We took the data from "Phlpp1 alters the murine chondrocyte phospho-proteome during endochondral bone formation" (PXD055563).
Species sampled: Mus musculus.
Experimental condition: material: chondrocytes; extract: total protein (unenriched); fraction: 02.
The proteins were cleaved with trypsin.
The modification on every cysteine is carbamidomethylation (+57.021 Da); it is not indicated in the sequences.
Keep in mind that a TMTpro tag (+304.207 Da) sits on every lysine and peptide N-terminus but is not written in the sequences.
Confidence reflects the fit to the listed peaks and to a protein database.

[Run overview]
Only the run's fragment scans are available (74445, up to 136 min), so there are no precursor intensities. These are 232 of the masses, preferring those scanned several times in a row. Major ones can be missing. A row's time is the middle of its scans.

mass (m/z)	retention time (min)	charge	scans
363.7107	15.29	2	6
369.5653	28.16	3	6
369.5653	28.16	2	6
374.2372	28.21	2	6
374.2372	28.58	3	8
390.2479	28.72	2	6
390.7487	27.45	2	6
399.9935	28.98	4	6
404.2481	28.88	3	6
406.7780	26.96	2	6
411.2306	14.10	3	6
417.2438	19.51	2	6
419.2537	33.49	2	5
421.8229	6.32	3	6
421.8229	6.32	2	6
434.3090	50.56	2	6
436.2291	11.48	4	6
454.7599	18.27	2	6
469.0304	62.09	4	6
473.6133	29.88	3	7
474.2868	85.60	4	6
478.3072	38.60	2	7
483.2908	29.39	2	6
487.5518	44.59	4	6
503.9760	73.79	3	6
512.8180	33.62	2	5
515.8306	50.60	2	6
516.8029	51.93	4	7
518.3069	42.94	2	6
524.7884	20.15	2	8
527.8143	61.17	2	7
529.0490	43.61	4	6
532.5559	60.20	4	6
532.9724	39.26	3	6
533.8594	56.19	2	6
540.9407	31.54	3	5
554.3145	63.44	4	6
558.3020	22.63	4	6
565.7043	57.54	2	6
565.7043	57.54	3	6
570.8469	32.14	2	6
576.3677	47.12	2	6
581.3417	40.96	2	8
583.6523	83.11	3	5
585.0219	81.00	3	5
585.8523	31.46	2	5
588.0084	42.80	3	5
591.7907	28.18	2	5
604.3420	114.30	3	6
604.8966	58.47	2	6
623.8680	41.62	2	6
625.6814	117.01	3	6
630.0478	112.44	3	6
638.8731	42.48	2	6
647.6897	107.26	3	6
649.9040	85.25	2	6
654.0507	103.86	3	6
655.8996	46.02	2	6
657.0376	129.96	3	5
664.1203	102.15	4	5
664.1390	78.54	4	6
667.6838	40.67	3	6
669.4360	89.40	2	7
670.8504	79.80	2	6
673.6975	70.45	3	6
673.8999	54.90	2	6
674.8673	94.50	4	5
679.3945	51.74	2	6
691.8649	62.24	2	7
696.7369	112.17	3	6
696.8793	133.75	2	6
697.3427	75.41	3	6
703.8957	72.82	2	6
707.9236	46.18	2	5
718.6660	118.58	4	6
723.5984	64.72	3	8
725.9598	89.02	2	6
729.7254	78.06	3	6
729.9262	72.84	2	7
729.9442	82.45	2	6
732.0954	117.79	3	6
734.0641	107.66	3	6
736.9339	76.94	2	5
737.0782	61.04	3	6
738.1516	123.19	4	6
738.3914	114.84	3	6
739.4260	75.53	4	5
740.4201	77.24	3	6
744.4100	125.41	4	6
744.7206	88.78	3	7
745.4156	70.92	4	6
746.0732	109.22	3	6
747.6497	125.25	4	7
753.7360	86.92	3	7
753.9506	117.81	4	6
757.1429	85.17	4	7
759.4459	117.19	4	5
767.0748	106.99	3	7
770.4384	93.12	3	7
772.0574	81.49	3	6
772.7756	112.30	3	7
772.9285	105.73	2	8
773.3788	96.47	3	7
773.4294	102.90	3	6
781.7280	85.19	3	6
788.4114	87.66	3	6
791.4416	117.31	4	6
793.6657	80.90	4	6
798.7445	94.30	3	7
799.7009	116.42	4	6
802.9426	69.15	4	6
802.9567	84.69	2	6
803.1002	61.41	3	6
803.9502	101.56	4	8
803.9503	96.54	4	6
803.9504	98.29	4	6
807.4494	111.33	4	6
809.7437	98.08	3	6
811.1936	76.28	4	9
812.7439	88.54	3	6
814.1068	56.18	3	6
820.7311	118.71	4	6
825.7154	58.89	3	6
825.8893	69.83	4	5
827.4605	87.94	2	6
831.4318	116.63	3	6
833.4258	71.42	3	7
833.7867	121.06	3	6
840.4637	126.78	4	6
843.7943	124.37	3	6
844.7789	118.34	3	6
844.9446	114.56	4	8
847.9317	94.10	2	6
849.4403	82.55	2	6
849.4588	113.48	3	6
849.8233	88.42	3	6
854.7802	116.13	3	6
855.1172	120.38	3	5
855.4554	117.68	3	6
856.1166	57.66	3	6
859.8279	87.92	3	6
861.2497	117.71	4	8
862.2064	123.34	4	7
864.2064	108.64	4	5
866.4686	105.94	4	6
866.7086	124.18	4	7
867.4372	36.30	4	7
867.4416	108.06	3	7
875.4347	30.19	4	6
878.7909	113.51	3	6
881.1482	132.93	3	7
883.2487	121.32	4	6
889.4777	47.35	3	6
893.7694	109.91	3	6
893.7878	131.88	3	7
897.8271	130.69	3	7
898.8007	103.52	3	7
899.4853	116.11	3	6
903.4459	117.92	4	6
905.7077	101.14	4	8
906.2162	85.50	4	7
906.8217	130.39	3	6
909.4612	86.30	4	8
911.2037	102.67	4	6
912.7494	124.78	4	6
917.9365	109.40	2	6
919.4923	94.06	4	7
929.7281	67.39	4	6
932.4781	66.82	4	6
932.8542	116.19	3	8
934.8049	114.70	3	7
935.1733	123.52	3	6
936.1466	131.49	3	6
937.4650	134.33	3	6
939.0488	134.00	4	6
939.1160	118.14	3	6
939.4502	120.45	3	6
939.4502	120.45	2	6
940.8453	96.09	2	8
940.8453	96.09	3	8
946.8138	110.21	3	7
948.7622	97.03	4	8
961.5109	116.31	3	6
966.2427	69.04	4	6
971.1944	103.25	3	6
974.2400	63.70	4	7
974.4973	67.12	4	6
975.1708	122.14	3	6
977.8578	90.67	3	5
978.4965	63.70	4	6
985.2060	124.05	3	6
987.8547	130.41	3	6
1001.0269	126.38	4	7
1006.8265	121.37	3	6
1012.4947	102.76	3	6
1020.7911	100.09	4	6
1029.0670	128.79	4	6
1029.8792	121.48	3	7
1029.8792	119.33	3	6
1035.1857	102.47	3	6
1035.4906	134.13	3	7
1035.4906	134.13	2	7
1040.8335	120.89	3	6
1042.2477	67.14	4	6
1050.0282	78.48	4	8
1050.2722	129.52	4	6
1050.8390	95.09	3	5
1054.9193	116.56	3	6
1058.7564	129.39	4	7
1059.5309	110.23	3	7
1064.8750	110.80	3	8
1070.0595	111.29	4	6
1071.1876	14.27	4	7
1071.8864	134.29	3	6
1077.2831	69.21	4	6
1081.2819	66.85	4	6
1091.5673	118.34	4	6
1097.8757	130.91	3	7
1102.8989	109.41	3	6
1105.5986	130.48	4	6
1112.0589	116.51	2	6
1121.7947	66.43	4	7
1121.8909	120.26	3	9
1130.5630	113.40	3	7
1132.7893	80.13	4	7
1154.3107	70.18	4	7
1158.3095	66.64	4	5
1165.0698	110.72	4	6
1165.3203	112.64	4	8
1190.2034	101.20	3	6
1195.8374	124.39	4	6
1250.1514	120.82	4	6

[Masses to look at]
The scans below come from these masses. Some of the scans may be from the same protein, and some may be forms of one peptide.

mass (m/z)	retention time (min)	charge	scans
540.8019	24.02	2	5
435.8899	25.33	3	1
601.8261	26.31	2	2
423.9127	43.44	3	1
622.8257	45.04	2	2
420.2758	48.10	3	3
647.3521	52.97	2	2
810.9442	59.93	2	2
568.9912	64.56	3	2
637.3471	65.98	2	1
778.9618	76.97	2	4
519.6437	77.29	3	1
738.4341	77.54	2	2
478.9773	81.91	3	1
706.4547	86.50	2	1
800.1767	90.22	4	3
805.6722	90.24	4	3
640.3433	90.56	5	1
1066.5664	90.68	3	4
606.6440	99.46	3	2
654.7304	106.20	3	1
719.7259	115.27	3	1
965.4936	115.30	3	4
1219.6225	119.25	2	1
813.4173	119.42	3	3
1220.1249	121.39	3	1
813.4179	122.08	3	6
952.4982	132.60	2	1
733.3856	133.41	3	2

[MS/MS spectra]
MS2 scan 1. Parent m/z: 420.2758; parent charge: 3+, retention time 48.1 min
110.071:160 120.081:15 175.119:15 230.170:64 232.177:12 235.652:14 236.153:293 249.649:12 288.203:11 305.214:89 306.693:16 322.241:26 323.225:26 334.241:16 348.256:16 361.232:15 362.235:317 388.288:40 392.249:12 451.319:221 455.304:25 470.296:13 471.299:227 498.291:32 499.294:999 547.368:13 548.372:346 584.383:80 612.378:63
Fragment assignments: y1 175.119, y2 288.203, whole tag 305.214, y6++ 306.693, b3++ 323.225, a1 348.256, y5 499.294, y6 612.378
Proposed sequence: ARLLPGGLR with an M+2 precursor [0.65]; or other [0.35]
Protein: Beta-1,4-galactosyltransferase 7 (B4galt7, Q8R087), if the peptide is right

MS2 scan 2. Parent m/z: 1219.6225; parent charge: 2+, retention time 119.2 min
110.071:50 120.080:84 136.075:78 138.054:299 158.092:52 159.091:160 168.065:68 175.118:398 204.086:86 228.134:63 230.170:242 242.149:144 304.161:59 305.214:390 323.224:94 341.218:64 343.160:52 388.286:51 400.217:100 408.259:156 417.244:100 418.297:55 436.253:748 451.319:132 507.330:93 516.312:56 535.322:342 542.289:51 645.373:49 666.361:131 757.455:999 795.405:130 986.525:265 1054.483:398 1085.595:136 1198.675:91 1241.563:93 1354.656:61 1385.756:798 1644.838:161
Fragment assignments: y1-NH3 158.092, immonium W 159.091, y1 175.118, int QV 228.134, int LQ 242.149, y2 304.161, whole tag 305.214, int LQV 341.218, int GGDL 343.160, y3-NH3 400.217, a1 408.259, y3 417.244, b1 436.253, a2 507.330, y4 516.312, b2 535.322, b3 666.361, y6 757.455, b4 795.405, y9 986.525, b7 1054.483, y10 1085.595, y11 1198.675
Proposed sequence: MVMESGDWLVGGDLQVLER [0.99]
Protein: Bifunctional 3'-phosphoadenosine 5'-phosphosulfate synthase 2 (Papss2, O88428)

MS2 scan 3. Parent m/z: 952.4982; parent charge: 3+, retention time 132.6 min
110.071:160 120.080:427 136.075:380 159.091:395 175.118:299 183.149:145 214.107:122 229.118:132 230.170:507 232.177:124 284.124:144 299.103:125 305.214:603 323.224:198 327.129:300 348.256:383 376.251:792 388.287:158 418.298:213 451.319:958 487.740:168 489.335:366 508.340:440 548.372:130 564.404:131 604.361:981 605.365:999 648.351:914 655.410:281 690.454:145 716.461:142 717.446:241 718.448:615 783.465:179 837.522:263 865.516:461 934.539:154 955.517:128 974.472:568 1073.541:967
Fragment assignments: immonium F 120.080, immonium W 159.091, whole tag 305.214, int DPN 327.129, y1 451.319, y2 508.340, b3 648.351, y3 655.410, y5 783.465, y7 955.517, b6 974.472, b7 1073.541
Proposed sequence: DLDPNDVWEIVGELGDGAFGK with an M+1 precursor [0.90]
Protein: Serine/threonine-protein kinase 10 (Stk10, O55098)

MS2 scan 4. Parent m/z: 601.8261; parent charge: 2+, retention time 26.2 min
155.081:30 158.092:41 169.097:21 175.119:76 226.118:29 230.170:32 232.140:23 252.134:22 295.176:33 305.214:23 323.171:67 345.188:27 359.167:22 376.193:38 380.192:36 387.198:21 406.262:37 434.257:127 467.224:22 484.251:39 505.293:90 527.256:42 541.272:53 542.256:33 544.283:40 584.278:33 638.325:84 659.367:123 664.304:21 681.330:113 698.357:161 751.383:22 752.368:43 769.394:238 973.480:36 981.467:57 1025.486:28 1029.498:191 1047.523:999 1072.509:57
Fragment assignments: y1-NH3 158.092, y1 175.119, int APG 226.118, y2 232.140, int PGP 252.134, whole tag 305.214, int APGP 323.171, y4-NH3 359.167, y4 376.193, int PGPAG 380.192, a1 406.262, b1 434.257, int PGPAGS 467.224, b2 505.293, y6-NH3 527.256, y6 544.283, y7-NH3 584.278, b4 659.367, y8-NH3 681.330, y8 698.357, y9-H2O 751.383, y9-NH3 752.368, y9 769.394
Proposed sequence: EAPGPAGSGR [0.99]
Protein: Telomerase RNA component interacting RNase (Trir, Q9D735)

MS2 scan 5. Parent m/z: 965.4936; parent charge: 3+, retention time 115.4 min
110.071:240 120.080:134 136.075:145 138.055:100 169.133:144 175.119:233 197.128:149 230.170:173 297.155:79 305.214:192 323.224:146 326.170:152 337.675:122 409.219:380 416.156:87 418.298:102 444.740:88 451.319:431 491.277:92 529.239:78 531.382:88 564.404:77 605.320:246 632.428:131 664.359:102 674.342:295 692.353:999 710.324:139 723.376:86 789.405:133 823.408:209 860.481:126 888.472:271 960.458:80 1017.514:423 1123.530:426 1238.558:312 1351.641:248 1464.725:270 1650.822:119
Fragment assignments: immonium H 110.071, immonium Y 136.075, int PV-CO 169.133, y1 175.119, int PV 197.128, whole tag 305.214, int PVE 326.170, y3 409.219, int DYH 416.156, b2 491.277, int LDYH 529.239, b3 605.320, a4 664.359, b4-H2O 674.342, b4 692.353, y5 710.324, b5 789.405, y6 823.408, a6 860.481, b6 888.472, y7 960.458, b7 1017.514, y8 1123.530, y9 1238.558, y10 1351.641, y11 1464.725, y13 1650.822
Proposed sequence: GENSPVEINSVLLDYHLWDYAR [0.99]
Protein: Queuosine 5'-phosphate N-glycosylase/hydrolase (QNG1, G3X8U3)

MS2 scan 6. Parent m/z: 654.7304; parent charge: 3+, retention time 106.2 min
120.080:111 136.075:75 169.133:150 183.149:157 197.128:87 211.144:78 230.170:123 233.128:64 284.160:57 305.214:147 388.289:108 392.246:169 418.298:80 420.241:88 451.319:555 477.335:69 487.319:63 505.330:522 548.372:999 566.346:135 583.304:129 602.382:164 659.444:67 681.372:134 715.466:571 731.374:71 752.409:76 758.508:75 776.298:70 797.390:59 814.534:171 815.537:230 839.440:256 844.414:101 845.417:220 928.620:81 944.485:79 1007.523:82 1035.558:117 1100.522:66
Fragment assignments: int PV-CO 169.133, int IP-CO 183.149, int PV 197.128, int IP 211.144, int PVS 284.160, whole tag 305.214, b1 392.246, y1 451.319, a2 477.335, b2-H2O 487.319, b2 505.330, y2 566.346, b3 602.382, y3 681.372, b4 715.466, y4 752.409, b5 814.534, y5 839.440, y7 1035.558
Proposed sequence: SIPIVLPVSADDK [0.99]
Protein: Bifunctional 3'-phosphoadenosine 5'-phosphosulfate synthase 2 (Papss2, O88428)

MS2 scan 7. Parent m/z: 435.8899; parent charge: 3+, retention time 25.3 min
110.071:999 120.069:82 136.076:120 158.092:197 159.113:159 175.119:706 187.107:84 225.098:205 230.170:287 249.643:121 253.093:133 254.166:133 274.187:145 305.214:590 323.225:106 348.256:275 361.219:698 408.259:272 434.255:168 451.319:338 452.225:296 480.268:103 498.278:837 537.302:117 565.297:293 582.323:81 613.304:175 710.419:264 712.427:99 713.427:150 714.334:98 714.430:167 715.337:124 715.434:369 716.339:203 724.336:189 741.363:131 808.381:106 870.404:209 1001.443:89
Fragment assignments: immonium H 110.071, y1-NH3 158.092, int SV-CO 159.113, y1 175.119, int SV 187.107, int HS 225.098, y4++ 249.643, int DH 253.093, y2 274.187, whole tag 305.214, y3 361.219, a1 408.259, y4-H2O 480.268, y4 498.278, a2 537.302, b2 565.297, y5 613.304, y6-NH3 724.336, y6 741.363, b4 808.381, y7 870.404
Proposed sequence: MEQDHSVR [0.99]
Protein: Serine/threonine-protein kinase 10 (Stk10, O55098)

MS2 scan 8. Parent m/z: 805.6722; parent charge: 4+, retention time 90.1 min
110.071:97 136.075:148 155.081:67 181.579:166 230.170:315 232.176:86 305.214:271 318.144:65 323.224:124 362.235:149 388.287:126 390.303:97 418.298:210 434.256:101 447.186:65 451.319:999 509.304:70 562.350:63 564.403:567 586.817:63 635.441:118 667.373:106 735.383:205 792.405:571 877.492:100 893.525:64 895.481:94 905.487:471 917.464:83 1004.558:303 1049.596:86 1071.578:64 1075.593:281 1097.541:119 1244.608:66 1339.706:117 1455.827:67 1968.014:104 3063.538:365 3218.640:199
Fragment assignments: immonium Y 136.075, whole tag 305.214, b1 362.235, y1 451.319, b2 509.304, y2 564.403, y7++ 586.817, b4 667.373, b6 895.481, y6 1071.578, b8 1097.541
Proposed sequence: GFTGIDSDYEKPETPECVLK plus a sodium ion in place of a proton (+21.982 Da), site not determined [0.40]; or other [0.60]
Protein: Bifunctional 3'-phosphoadenosine 5'-phosphosulfate synthase 2 (Papss2, O88428), if the peptide is right

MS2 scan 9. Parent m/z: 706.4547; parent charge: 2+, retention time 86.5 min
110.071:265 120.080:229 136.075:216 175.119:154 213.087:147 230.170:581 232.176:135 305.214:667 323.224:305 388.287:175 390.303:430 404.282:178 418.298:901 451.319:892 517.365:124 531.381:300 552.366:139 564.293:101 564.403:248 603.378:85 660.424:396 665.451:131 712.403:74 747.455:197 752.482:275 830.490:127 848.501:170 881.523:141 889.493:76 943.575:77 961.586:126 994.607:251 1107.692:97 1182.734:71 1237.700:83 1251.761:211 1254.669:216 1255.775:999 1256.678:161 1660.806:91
Fragment assignments: whole tag 305.214, a1 390.303, b1 418.298, y1 451.319, b2 531.381, y2 564.403, b3 660.424, y3 665.451, b4 747.455, y4 752.482, b5-H2O 830.490, b5 848.501, y5 881.523, b6-H2O 943.575, b6 961.586, y6 994.607
Proposed sequence: ILESTLK [0.99]
Protein: Vitamin D-binding protein (GC, Q3MHN5, Bos taurus), a common contaminant

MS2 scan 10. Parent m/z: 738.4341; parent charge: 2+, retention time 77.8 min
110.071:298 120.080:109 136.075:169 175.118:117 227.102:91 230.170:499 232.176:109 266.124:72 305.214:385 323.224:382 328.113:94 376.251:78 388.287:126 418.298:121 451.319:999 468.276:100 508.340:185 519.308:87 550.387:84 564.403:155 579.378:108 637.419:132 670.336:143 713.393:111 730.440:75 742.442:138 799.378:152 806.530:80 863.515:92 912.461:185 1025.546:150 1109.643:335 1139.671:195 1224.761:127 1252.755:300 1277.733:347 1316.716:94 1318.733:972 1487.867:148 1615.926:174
Fragment assignments: immonium Y 136.075, whole tag 305.214, y1 451.319, b1 468.276, y2 564.403, b3 670.336, b4 799.378, y4 806.530, b5 912.461, b6 1025.546
Proposed sequence: YSDELLK [0.99]
Protein: Queuosine 5'-phosphate N-glycosylase/hydrolase (QNG1, G3X8U3)

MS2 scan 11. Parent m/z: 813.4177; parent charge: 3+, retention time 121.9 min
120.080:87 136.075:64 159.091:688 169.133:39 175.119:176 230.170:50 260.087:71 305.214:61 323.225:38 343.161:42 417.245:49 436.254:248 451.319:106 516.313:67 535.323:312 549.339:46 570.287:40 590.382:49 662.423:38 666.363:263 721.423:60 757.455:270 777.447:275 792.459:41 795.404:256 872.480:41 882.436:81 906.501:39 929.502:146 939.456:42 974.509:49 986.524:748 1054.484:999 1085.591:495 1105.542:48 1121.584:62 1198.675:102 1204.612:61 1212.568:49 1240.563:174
Same neutral mass as scan 2, at another charge, but 3 min later. Shared peaks include that scan's b7, y1, y3, y4, y6, y9, y10 and y11.
Fragment assignments: immonium W 159.091, y1 175.119, int SGD 260.087, whole tag 305.214, int GGDL 343.161, y3 417.245, b1 436.254, y4 516.313, b2 535.323, b3 666.363, y6 757.455, b4 795.404, y7 872.480, b5 882.436, y8 929.502, b6 939.456, y9 986.524, b7 1054.484, y10 1085.591, y11 1198.675, a8 1212.568, b8 1240.563
Proposed sequence: MVMESGDWLVGGDLQVLER [0.99]
Protein: Bifunctional 3'-phosphoadenosine 5'-phosphosulfate synthase 2 (Papss2, O88428)

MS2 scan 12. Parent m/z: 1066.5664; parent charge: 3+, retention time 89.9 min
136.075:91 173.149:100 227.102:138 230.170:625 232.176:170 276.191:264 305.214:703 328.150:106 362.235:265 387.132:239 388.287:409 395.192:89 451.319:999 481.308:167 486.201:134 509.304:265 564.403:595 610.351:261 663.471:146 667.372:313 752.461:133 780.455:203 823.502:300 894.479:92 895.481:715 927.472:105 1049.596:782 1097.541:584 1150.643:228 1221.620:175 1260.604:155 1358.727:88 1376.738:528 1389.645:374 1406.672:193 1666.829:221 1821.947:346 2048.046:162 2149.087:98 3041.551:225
Fragment assignments: immonium Y 136.075, int PE 227.102, whole tag 305.214, int PET 328.150, b1 362.235, int PEC 387.132, y1 451.319, a2 481.308, int PECV 486.201, b2 509.304, y2 564.403, b3 610.351, y3 663.471, b4 667.372, a5 752.461, b5 780.455, y4 823.502, b6 895.481, y6 1049.596, b8 1097.541, y7 1150.643, b9 1260.604, y9-H2O 1358.727, y9 1376.738, b10 1389.645, b11 1821.947, b13 2048.046, b14 2149.087
Proposed sequence: GFTGIDSDYEKPETPECVLK [0.99]
Protein: Bifunctional 3'-phosphoadenosine 5'-phosphosulfate synthase 2 (Papss2, O88428)

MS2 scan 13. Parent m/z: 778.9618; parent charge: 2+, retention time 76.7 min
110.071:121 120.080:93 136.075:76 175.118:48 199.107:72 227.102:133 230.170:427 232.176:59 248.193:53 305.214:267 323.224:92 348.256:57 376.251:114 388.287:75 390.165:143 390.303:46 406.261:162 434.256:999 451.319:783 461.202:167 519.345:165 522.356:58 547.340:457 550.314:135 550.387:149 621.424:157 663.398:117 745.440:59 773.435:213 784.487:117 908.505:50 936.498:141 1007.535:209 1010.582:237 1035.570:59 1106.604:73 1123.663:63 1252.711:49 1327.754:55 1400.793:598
Fragment assignments: immonium Y 136.075, int PE-CO 199.107, int PE 227.102, whole tag 305.214, int PEY 390.165, a1 406.261, b1 434.256, y1 451.319, int PEYA 461.202, a2 519.345, b2 547.340, y2 550.387, y3 621.424, a4 745.440, b4 773.435, y4 784.487, a5 908.505, b5 936.498, b6 1007.535, y6 1010.582, b7 1106.604, y7 1123.663
Proposed sequence: ELPEYAVK [0.99]
Protein: Vitamin D-binding protein (GC, Q3MHN5, Bos taurus), a common contaminant

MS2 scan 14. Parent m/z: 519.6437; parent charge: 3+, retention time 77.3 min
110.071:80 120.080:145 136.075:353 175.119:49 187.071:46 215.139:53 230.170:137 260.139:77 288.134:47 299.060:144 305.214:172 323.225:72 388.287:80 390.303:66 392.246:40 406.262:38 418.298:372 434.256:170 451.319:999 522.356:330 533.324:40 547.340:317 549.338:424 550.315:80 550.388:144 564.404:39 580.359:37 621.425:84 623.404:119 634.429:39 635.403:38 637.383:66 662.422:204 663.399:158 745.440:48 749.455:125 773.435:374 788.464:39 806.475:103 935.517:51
Same neutral mass as scan 13, in a different charge state. The peaks in common include scan 13's b1, b2, b4, y1, y2 and y3.
Fragment assignments: immonium Y 136.075, whole tag 305.214, a1 406.262, b1 434.256, y1 451.319, b2 547.340, y2 550.388, y3 621.425, a4 745.440, b4 773.435
Proposed sequence: ELPEYAVK [0.99]
Protein: Vitamin D-binding protein (GC, Q3MHN5, Bos taurus), a common contaminant

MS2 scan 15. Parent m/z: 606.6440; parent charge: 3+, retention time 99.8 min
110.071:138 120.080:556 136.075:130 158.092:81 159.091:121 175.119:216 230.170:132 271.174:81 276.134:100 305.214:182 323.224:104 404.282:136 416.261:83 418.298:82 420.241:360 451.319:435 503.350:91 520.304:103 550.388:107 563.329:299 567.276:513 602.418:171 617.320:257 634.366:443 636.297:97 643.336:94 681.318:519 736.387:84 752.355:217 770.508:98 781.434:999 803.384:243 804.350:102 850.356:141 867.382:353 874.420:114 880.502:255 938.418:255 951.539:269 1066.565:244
Fragment assignments: immonium F 120.080, y1-NH3 158.092, y1 175.119, y2-NH3 271.174, int FQ 276.134, whole tag 305.214, y3 416.261, b1 420.241, y4 563.329, b2 567.276, y11-H2O++ 617.320, y5 634.366, b3 681.318, b4 752.355, y6 781.434, b5-CH4SO 803.384, b5-NH3 850.356, b5 867.382, b6-CH4SO 874.420, y7 880.502, b6 938.418, y8 951.539, y9 1066.565
Proposed sequence: DM[Oxidation]NADAVFAFQLR [0.99]
Protein: Bifunctional 3'-phosphoadenosine 5'-phosphosulfate synthase 2 (Papss2, O88428) (or a close relative)

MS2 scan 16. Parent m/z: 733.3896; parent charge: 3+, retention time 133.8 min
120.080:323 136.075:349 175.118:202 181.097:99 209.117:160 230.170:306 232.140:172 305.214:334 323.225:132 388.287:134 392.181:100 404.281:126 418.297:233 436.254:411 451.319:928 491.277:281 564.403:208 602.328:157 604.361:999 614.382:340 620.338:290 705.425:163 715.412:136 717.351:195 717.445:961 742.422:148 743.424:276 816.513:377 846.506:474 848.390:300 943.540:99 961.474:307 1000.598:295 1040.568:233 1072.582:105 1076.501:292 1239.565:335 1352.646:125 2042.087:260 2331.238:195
Fragment assignments: immonium Y 136.075, y1 175.118, y3++ 181.097, y2 232.140, whole tag 305.214, int IYD 392.181, b1 436.254, b3-H2O 602.328, b3 620.338, b4-H2O 715.412, y6 717.351, b5 846.506, y7 848.390, y8 961.474, y9 1076.501, y10 1239.565, y11 1352.646
Proposed sequence: MPSLIIYDIMNELEGR [0.99]
Protein: Small ribosomal subunit protein mS39 (Ptcd3, Q14C51)

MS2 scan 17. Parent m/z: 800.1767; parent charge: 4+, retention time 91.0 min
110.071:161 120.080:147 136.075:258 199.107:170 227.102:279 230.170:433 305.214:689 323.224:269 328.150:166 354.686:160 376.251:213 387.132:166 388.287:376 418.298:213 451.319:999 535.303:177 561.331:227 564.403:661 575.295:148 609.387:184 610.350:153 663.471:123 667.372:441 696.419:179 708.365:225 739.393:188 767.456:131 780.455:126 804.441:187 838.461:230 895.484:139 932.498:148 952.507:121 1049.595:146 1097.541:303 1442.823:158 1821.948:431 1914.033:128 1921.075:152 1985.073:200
Same neutral mass as scan 12, in a different charge state. Recurring here: that scan's b5, b6, b8, b11, y1, y2, y3 and y6.
Fragment assignments: immonium F 120.080, immonium Y 136.075, int TP 199.107, int PE 227.102, whole tag 305.214, int PET 328.150, int PEC 387.132, y1 451.319, y2 564.403, b3 610.350, y3 663.471, b4 667.372, y13+++ 739.393, b5 780.455, b6 895.484, y6 1049.595, b8 1097.541, b11 1821.948
Proposed sequence: GFTGIDSDYEKPETPECVLK [0.99]
Protein: Bifunctional 3'-phosphoadenosine 5'-phosphosulfate synthase 2 (Papss2, O88428)

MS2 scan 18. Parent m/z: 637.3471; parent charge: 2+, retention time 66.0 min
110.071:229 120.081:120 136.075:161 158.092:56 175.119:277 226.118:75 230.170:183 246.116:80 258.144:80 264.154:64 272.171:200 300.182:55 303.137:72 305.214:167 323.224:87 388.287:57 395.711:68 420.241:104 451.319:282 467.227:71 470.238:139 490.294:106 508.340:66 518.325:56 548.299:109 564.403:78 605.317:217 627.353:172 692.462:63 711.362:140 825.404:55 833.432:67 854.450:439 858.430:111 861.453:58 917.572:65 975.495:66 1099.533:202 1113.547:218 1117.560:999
Fragment assignments: immonium F 120.081, immonium Y 136.075, y1-NH3 158.092, y1 175.119, whole tag 305.214, b1 420.241, b2 548.299, b3 711.362, y6 854.450, b4 858.430
Proposed sequence: DQYFLQR [0.98]
Protein: Serine/threonine-protein kinase 10 (Stk10, O55098)

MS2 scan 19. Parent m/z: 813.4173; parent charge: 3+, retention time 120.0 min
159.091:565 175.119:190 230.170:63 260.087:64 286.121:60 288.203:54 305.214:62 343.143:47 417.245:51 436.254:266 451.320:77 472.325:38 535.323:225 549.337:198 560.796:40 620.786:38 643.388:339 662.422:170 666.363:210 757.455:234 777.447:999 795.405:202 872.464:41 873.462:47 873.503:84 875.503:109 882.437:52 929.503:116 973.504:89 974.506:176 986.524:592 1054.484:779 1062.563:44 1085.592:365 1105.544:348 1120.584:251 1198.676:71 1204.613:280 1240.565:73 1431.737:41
The same neutral mass as scan 2, in a different charge state. Recurring here: that scan's b4, b7, y1, y3, y6, y9, y10 and y11.
Fragment assignments: immonium W 159.091, y1 175.119, int SGD 260.087, whole tag 305.214, y3 417.245, b1 436.254, b2 535.323, b3 666.363, y6 757.455, b4 795.405, b5 882.437, y8 929.503, y9 986.524, b7 1054.484, y10 1085.592, y11 1198.676, b8 1240.565
Proposed sequence: MVMESGDWLVGGDLQVLER [0.99]
Protein: Bifunctional 3'-phosphoadenosine 5'-phosphosulfate synthase 2 (Papss2, O88428)
Likely co-fragmented peptide: MLLDPMGGIVMTNDGNAILR (3+, m/z 812.43): y2 288.203, y4 472.325, b2 549.337, y6 643.388, b3 662.422, b4 777.447, y9 973.504, b7 1062.563

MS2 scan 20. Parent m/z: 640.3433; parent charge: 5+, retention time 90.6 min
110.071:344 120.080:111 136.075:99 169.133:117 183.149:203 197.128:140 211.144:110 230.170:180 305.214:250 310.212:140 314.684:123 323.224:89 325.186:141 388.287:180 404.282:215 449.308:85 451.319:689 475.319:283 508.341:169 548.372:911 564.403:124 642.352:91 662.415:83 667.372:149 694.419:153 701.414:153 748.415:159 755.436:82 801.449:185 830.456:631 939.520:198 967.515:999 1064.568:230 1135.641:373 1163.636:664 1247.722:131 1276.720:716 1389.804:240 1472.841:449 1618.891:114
The same neutral mass as scan 17, in a different charge state and at about the same time. The peaks in common include that scan's b4, y1 and y2.
Fragment assignments: immonium F 120.080, immonium Y 136.075, whole tag 305.214, y1 451.319, y2 564.403, b4 667.372
Proposed sequence: GFTGIDSDYEKPETPECVLK [0.60]; or other [0.40]
Protein: Bifunctional 3'-phosphoadenosine 5'-phosphosulfate synthase 2 (Papss2, O88428), if the peptide is right

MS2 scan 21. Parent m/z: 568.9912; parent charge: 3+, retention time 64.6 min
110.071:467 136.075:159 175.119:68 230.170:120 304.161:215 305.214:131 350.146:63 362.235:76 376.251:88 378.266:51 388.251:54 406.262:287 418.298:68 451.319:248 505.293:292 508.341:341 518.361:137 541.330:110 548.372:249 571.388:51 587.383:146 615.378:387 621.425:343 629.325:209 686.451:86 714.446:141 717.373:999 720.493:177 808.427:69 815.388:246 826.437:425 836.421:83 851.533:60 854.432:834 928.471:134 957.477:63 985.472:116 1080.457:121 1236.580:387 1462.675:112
Fragment assignments: immonium H 110.071, whole tag 305.214, int PDH 350.146, b1 376.251, y1 451.319, b2 505.293, y2 508.341, y3 621.425, b4 717.373, y4 720.493, a5 826.437, b5-H2O 836.421, y5 851.533, b5 854.432, a6 957.477, b6 985.472
Proposed sequence: AEPDHMVLGK [0.99]
Protein: Isoleucine--tRNA ligase, cytoplasmic (Iars1, Q8BU30)

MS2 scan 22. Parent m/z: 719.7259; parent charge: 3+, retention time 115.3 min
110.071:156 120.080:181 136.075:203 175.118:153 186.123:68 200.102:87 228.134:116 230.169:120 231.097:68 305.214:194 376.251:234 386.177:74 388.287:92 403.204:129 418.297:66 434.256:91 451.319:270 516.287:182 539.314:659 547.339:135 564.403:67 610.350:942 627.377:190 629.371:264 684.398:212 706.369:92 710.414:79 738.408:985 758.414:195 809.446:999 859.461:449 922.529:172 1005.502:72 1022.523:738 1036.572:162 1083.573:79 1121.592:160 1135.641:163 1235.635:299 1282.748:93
Fragment assignments: immonium Y 136.075, y1 175.118, int AQ 200.102, int LN 228.134, int TE 231.097, whole tag 305.214, b1 376.251, y3-NH3 386.177, y3 403.204, y4 516.287, b2 539.314, b3 610.350, y5 629.371, a4 710.414, b4 738.408, y6 758.414, b5 809.446, y7 859.461, b6 922.529, y8-NH3 1005.502, y8 1022.523, b7 1036.572, y9 1121.592, b8 1135.641, y10 1235.635
Proposed sequence: AYAQALNVYTELLNNR [0.99]
Protein: Small ribosomal subunit protein mS39 (Ptcd3, Q14C51)

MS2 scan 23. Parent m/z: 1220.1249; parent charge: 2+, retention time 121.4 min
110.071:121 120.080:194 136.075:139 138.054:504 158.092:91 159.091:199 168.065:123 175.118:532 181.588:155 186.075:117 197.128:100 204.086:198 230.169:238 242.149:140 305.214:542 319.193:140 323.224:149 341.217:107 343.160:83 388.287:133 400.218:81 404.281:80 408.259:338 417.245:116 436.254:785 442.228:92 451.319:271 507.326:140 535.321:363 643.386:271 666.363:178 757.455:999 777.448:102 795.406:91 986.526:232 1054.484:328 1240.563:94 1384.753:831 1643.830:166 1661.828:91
Fragment assignments: y1-NH3 158.092, immonium W 159.091, y1 175.118, int LQ 242.149, whole tag 305.214, int LQV 341.217, int GGDL 343.160, y3-NH3 400.218, a1 408.259, y3 417.245, b1 436.254, a2 507.326, b2 535.321, b3 666.363, y6 757.455, b4 795.406, y9 986.526, b7 1054.484, b8 1240.563, y12 1384.753, y15 1643.830
Proposed sequence: MVMESGDWLVGGDLQVLER with an M+1 precursor [0.99]
Protein: Bifunctional 3'-phosphoadenosine 5'-phosphosulfate synthase 2 (Papss2, O88428)

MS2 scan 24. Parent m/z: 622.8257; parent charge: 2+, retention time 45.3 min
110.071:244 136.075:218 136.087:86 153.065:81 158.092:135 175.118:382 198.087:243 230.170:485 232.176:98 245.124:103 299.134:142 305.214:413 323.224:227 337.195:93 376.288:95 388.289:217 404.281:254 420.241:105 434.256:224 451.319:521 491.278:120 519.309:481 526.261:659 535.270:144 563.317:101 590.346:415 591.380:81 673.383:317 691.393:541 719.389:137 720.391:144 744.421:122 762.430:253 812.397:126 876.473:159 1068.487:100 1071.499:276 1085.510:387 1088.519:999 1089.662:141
Fragment assignments: immonium Y 136.075, y1-NH3 158.092, y1 175.118, y2-NH3 245.124, whole tag 305.214, b1 420.241, b2 491.278, y4 526.261, a4 691.393, b4 719.389
Proposed sequence: DADLYTSR [0.90]
Protein: Neurotrophic factor BDNF precursor form (Bdnf, P21237)

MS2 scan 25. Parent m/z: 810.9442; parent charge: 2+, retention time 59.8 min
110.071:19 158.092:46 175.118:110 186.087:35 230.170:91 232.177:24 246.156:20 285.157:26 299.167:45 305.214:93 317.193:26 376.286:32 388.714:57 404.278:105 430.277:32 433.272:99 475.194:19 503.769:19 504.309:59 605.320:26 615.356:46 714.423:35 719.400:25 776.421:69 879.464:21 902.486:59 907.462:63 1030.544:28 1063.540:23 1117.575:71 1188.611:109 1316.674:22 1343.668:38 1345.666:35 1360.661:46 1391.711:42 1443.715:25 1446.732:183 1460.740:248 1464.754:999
Fragment assignments: y1-NH3 158.092, y1 175.118, y2 246.156, int VGQ 285.157, whole tag 305.214, y3 317.193, y4 430.277, b1 433.272, b2 504.309, y6 615.356, y7 714.423, b4 719.400, b5 776.421, a6 879.464, y9 902.486, b6 907.462, y10 1030.544, y11 1117.575, y12 1188.611
Proposed sequence: QASQGMVGQLAAR [0.99]
Protein: RuvB-like 2 (Ruvbl2, Q9WTM5)

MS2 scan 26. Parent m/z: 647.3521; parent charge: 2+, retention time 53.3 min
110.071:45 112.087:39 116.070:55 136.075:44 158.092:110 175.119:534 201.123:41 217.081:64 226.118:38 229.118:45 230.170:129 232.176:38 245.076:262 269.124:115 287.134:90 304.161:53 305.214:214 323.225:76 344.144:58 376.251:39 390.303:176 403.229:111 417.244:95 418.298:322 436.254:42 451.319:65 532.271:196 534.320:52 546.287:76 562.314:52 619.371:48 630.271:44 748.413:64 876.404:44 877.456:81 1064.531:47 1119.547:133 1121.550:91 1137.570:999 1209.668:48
Fragment assignments: immonium R-NH3 112.087, y1-NH3 158.092, y1 175.119, y2-NH3 287.134, y2 304.161, whole tag 305.214, a1 390.303, y3 417.244, b1 418.298, y4 546.287, b3 619.371, b4 748.413, y7 876.404, b5 877.456
Proposed sequence: LSNEELER [0.99]
Protein: Isoleucine--tRNA ligase, cytoplasmic (Iars1, Q8BU30)

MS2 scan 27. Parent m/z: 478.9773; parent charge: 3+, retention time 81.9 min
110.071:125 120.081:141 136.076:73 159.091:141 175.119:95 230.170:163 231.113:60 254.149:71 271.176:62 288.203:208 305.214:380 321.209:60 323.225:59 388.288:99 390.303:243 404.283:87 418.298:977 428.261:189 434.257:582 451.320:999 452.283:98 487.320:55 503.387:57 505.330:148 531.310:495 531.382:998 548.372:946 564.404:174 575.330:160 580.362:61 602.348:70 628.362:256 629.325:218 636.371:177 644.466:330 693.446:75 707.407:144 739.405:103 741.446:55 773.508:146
Fragment assignments: whole tag 305.214, a1 390.303, b1 418.298, y1 451.320, a2 503.387, b2 531.382, y2 548.372, b3 644.466, b4 773.508
Proposed sequence: LLLENPK [0.95]
Protein: Isoleucine--tRNA ligase, cytoplasmic (Iars1, Q8BU30) (or a close relative)

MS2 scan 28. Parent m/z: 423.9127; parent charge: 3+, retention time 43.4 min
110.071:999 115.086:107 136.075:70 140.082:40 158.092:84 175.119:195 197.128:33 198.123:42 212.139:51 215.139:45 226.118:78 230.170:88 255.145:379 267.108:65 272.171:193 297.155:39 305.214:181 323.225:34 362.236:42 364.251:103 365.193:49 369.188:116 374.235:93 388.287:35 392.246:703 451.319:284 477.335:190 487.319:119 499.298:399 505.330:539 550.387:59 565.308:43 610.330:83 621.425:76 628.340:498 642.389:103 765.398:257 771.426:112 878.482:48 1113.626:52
Fragment assignments: immonium H 110.071, y1-NH3 158.092, y1 175.119, y2-NH3 255.145, int HE 267.108, y2 272.171, whole tag 305.214, a1 364.251, y3-NH3 369.188, b1 392.246, a2 477.335, b2-H2O 487.319, y4 499.298, b2 505.330, y5-H2O 610.330, y5 628.340, b3 642.389, y6 765.398, b4 771.426, y7 878.482
Proposed sequence: SLHELNPR [0.99]
Protein: Queuosine 5'-phosphate N-glycosylase/hydrolase (QNG1, G3X8U3)

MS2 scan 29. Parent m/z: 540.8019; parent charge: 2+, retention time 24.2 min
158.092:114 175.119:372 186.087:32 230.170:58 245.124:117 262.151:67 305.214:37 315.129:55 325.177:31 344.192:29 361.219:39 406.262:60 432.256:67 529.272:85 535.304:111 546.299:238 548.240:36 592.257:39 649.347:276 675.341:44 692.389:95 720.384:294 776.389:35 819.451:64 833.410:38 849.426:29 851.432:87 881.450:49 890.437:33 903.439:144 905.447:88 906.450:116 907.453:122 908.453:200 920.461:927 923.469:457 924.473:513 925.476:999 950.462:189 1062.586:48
Fragment assignments: y1-NH3 158.092, y1 175.119, y2-NH3 245.124, y2 262.151, whole tag 305.214, int ENA 315.129, y3-NH3 344.192, y3 361.219, b1 406.262, y4 432.256, y5-NH3 529.272, b2 535.304, y5 546.299, b3 649.347, y6 675.341, a4 692.389, b4 720.384, b5 819.451
Proposed sequence: TENAVSR [0.99]
Protein: Isoleucine--tRNA ligase, cytoplasmic (Iars1, Q8BU30)

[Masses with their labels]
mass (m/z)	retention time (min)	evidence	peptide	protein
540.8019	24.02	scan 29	TENAVSR	Iars1
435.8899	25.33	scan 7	MEQDHSVR	Stk10
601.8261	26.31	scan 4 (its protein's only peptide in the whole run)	EAPGPAGSGR	Trir (rests on one peptide)
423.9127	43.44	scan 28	SLHELNPR	QNG1
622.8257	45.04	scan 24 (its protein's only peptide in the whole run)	DADLYTSR	Bdnf (rests on one peptide)
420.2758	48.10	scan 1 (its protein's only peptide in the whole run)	ARLLPGGLR with an M+2 precursor (uncertain)	B4galt7, if the peptide is right (rests on one peptide)
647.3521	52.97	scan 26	LSNEELER	Iars1
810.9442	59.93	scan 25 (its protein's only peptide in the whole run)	QASQGMVGQLAAR	Ruvbl2 (rests on one peptide)
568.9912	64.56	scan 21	AEPDHMVLGK	Iars1
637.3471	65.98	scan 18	DQYFLQR	Stk10
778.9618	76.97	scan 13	ELPEYAVK	GC of Bos taurus, a contaminant
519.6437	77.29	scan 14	ELPEYAVK	GC of Bos taurus, a contaminant
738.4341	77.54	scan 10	YSDELLK	QNG1
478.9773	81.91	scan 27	LLLENPK	Iars1 (or a close relative)
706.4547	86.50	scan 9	ILESTLK	GC of Bos taurus, a contaminant
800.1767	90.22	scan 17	GFTGIDSDYEKPETPECVLK	Papss2
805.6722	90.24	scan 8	GFTGIDSDYEKPETPECVLK, carrying a sodium ion in place of a proton (+21.982 Da) at an undetermined site (only a guess)	Papss2, if the peptide is right
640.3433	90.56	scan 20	GFTGIDSDYEKPETPECVLK (uncertain)	Papss2, if the peptide is right
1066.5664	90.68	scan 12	GFTGIDSDYEKPETPECVLK	Papss2
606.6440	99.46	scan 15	DM[Oxidation]NADAVFAFQLR	Papss2 (or a close relative)
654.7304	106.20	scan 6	SIPIVLPVSADDK	Papss2
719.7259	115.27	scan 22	AYAQALNVYTELLNNR	Ptcd3
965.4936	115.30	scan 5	GENSPVEINSVLLDYHLWDYAR	QNG1
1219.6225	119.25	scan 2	MVMESGDWLVGGDLQVLER	Papss2
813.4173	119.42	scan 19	MVMESGDWLVGGDLQVLER	Papss2
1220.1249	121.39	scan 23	MVMESGDWLVGGDLQVLER with an M+1 precursor	Papss2
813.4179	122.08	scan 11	MVMESGDWLVGGDLQVLER	Papss2
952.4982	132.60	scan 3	DLDPNDVWEIVGELGDGAFGK with an M+1 precursor	Stk10
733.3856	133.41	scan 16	MPSLIIYDIMNELEGR	Ptcd3

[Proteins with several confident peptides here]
- Scans 2, 6, 11, 12, 15, 17, 19 and 23: 4 peptides of Bifunctional 3'-phosphoadenosine 5'-phosphosulfate synthase 2 (Papss2, O88428). These scans cover residues 175-194, 301-313, 364-382 and 405-417 of its 621 residues. 1 of the peptides could also come from a close relative. Scans 8 and 20 may belong here too.
- Scans 3, 7 and 18: 3 peptides of Serine/threonine-protein kinase 10 (Stk10, O55098). These scans cover residues 29-49, 626-633 and 763-769 of its 966 residues.
- Scans 5, 10 and 28: 3 peptides of Queuosine 5'-phosphate N-glycosylase/hydrolase (QNG1, G3X8U3). These scans cover residues 49-56, 252-258 and 298-319 of its 338 residues.
- Scans 9, 13 and 14: 2 peptides of Vitamin D-binding protein (GC, Q3MHN5, Bos taurus), a common contaminant. These scans cover residues 276-283 and 363-369 of its 474 residues.
- Scans 16 and 22: 2 peptides of Small ribosomal subunit protein mS39 (Ptcd3, Q14C51). These scans cover residues 270-285 and 388-403 of its 685 residues.
- Scans 21, 26, 27 and 29: 4 peptides of Isoleucine--tRNA ligase, cytoplasmic (Iars1, Q8BU30). These scans cover residues 818-824, 894-903, 919-926 and 1098-1104 of its 1262 residues. 1 of the peptides could also come from a close relative.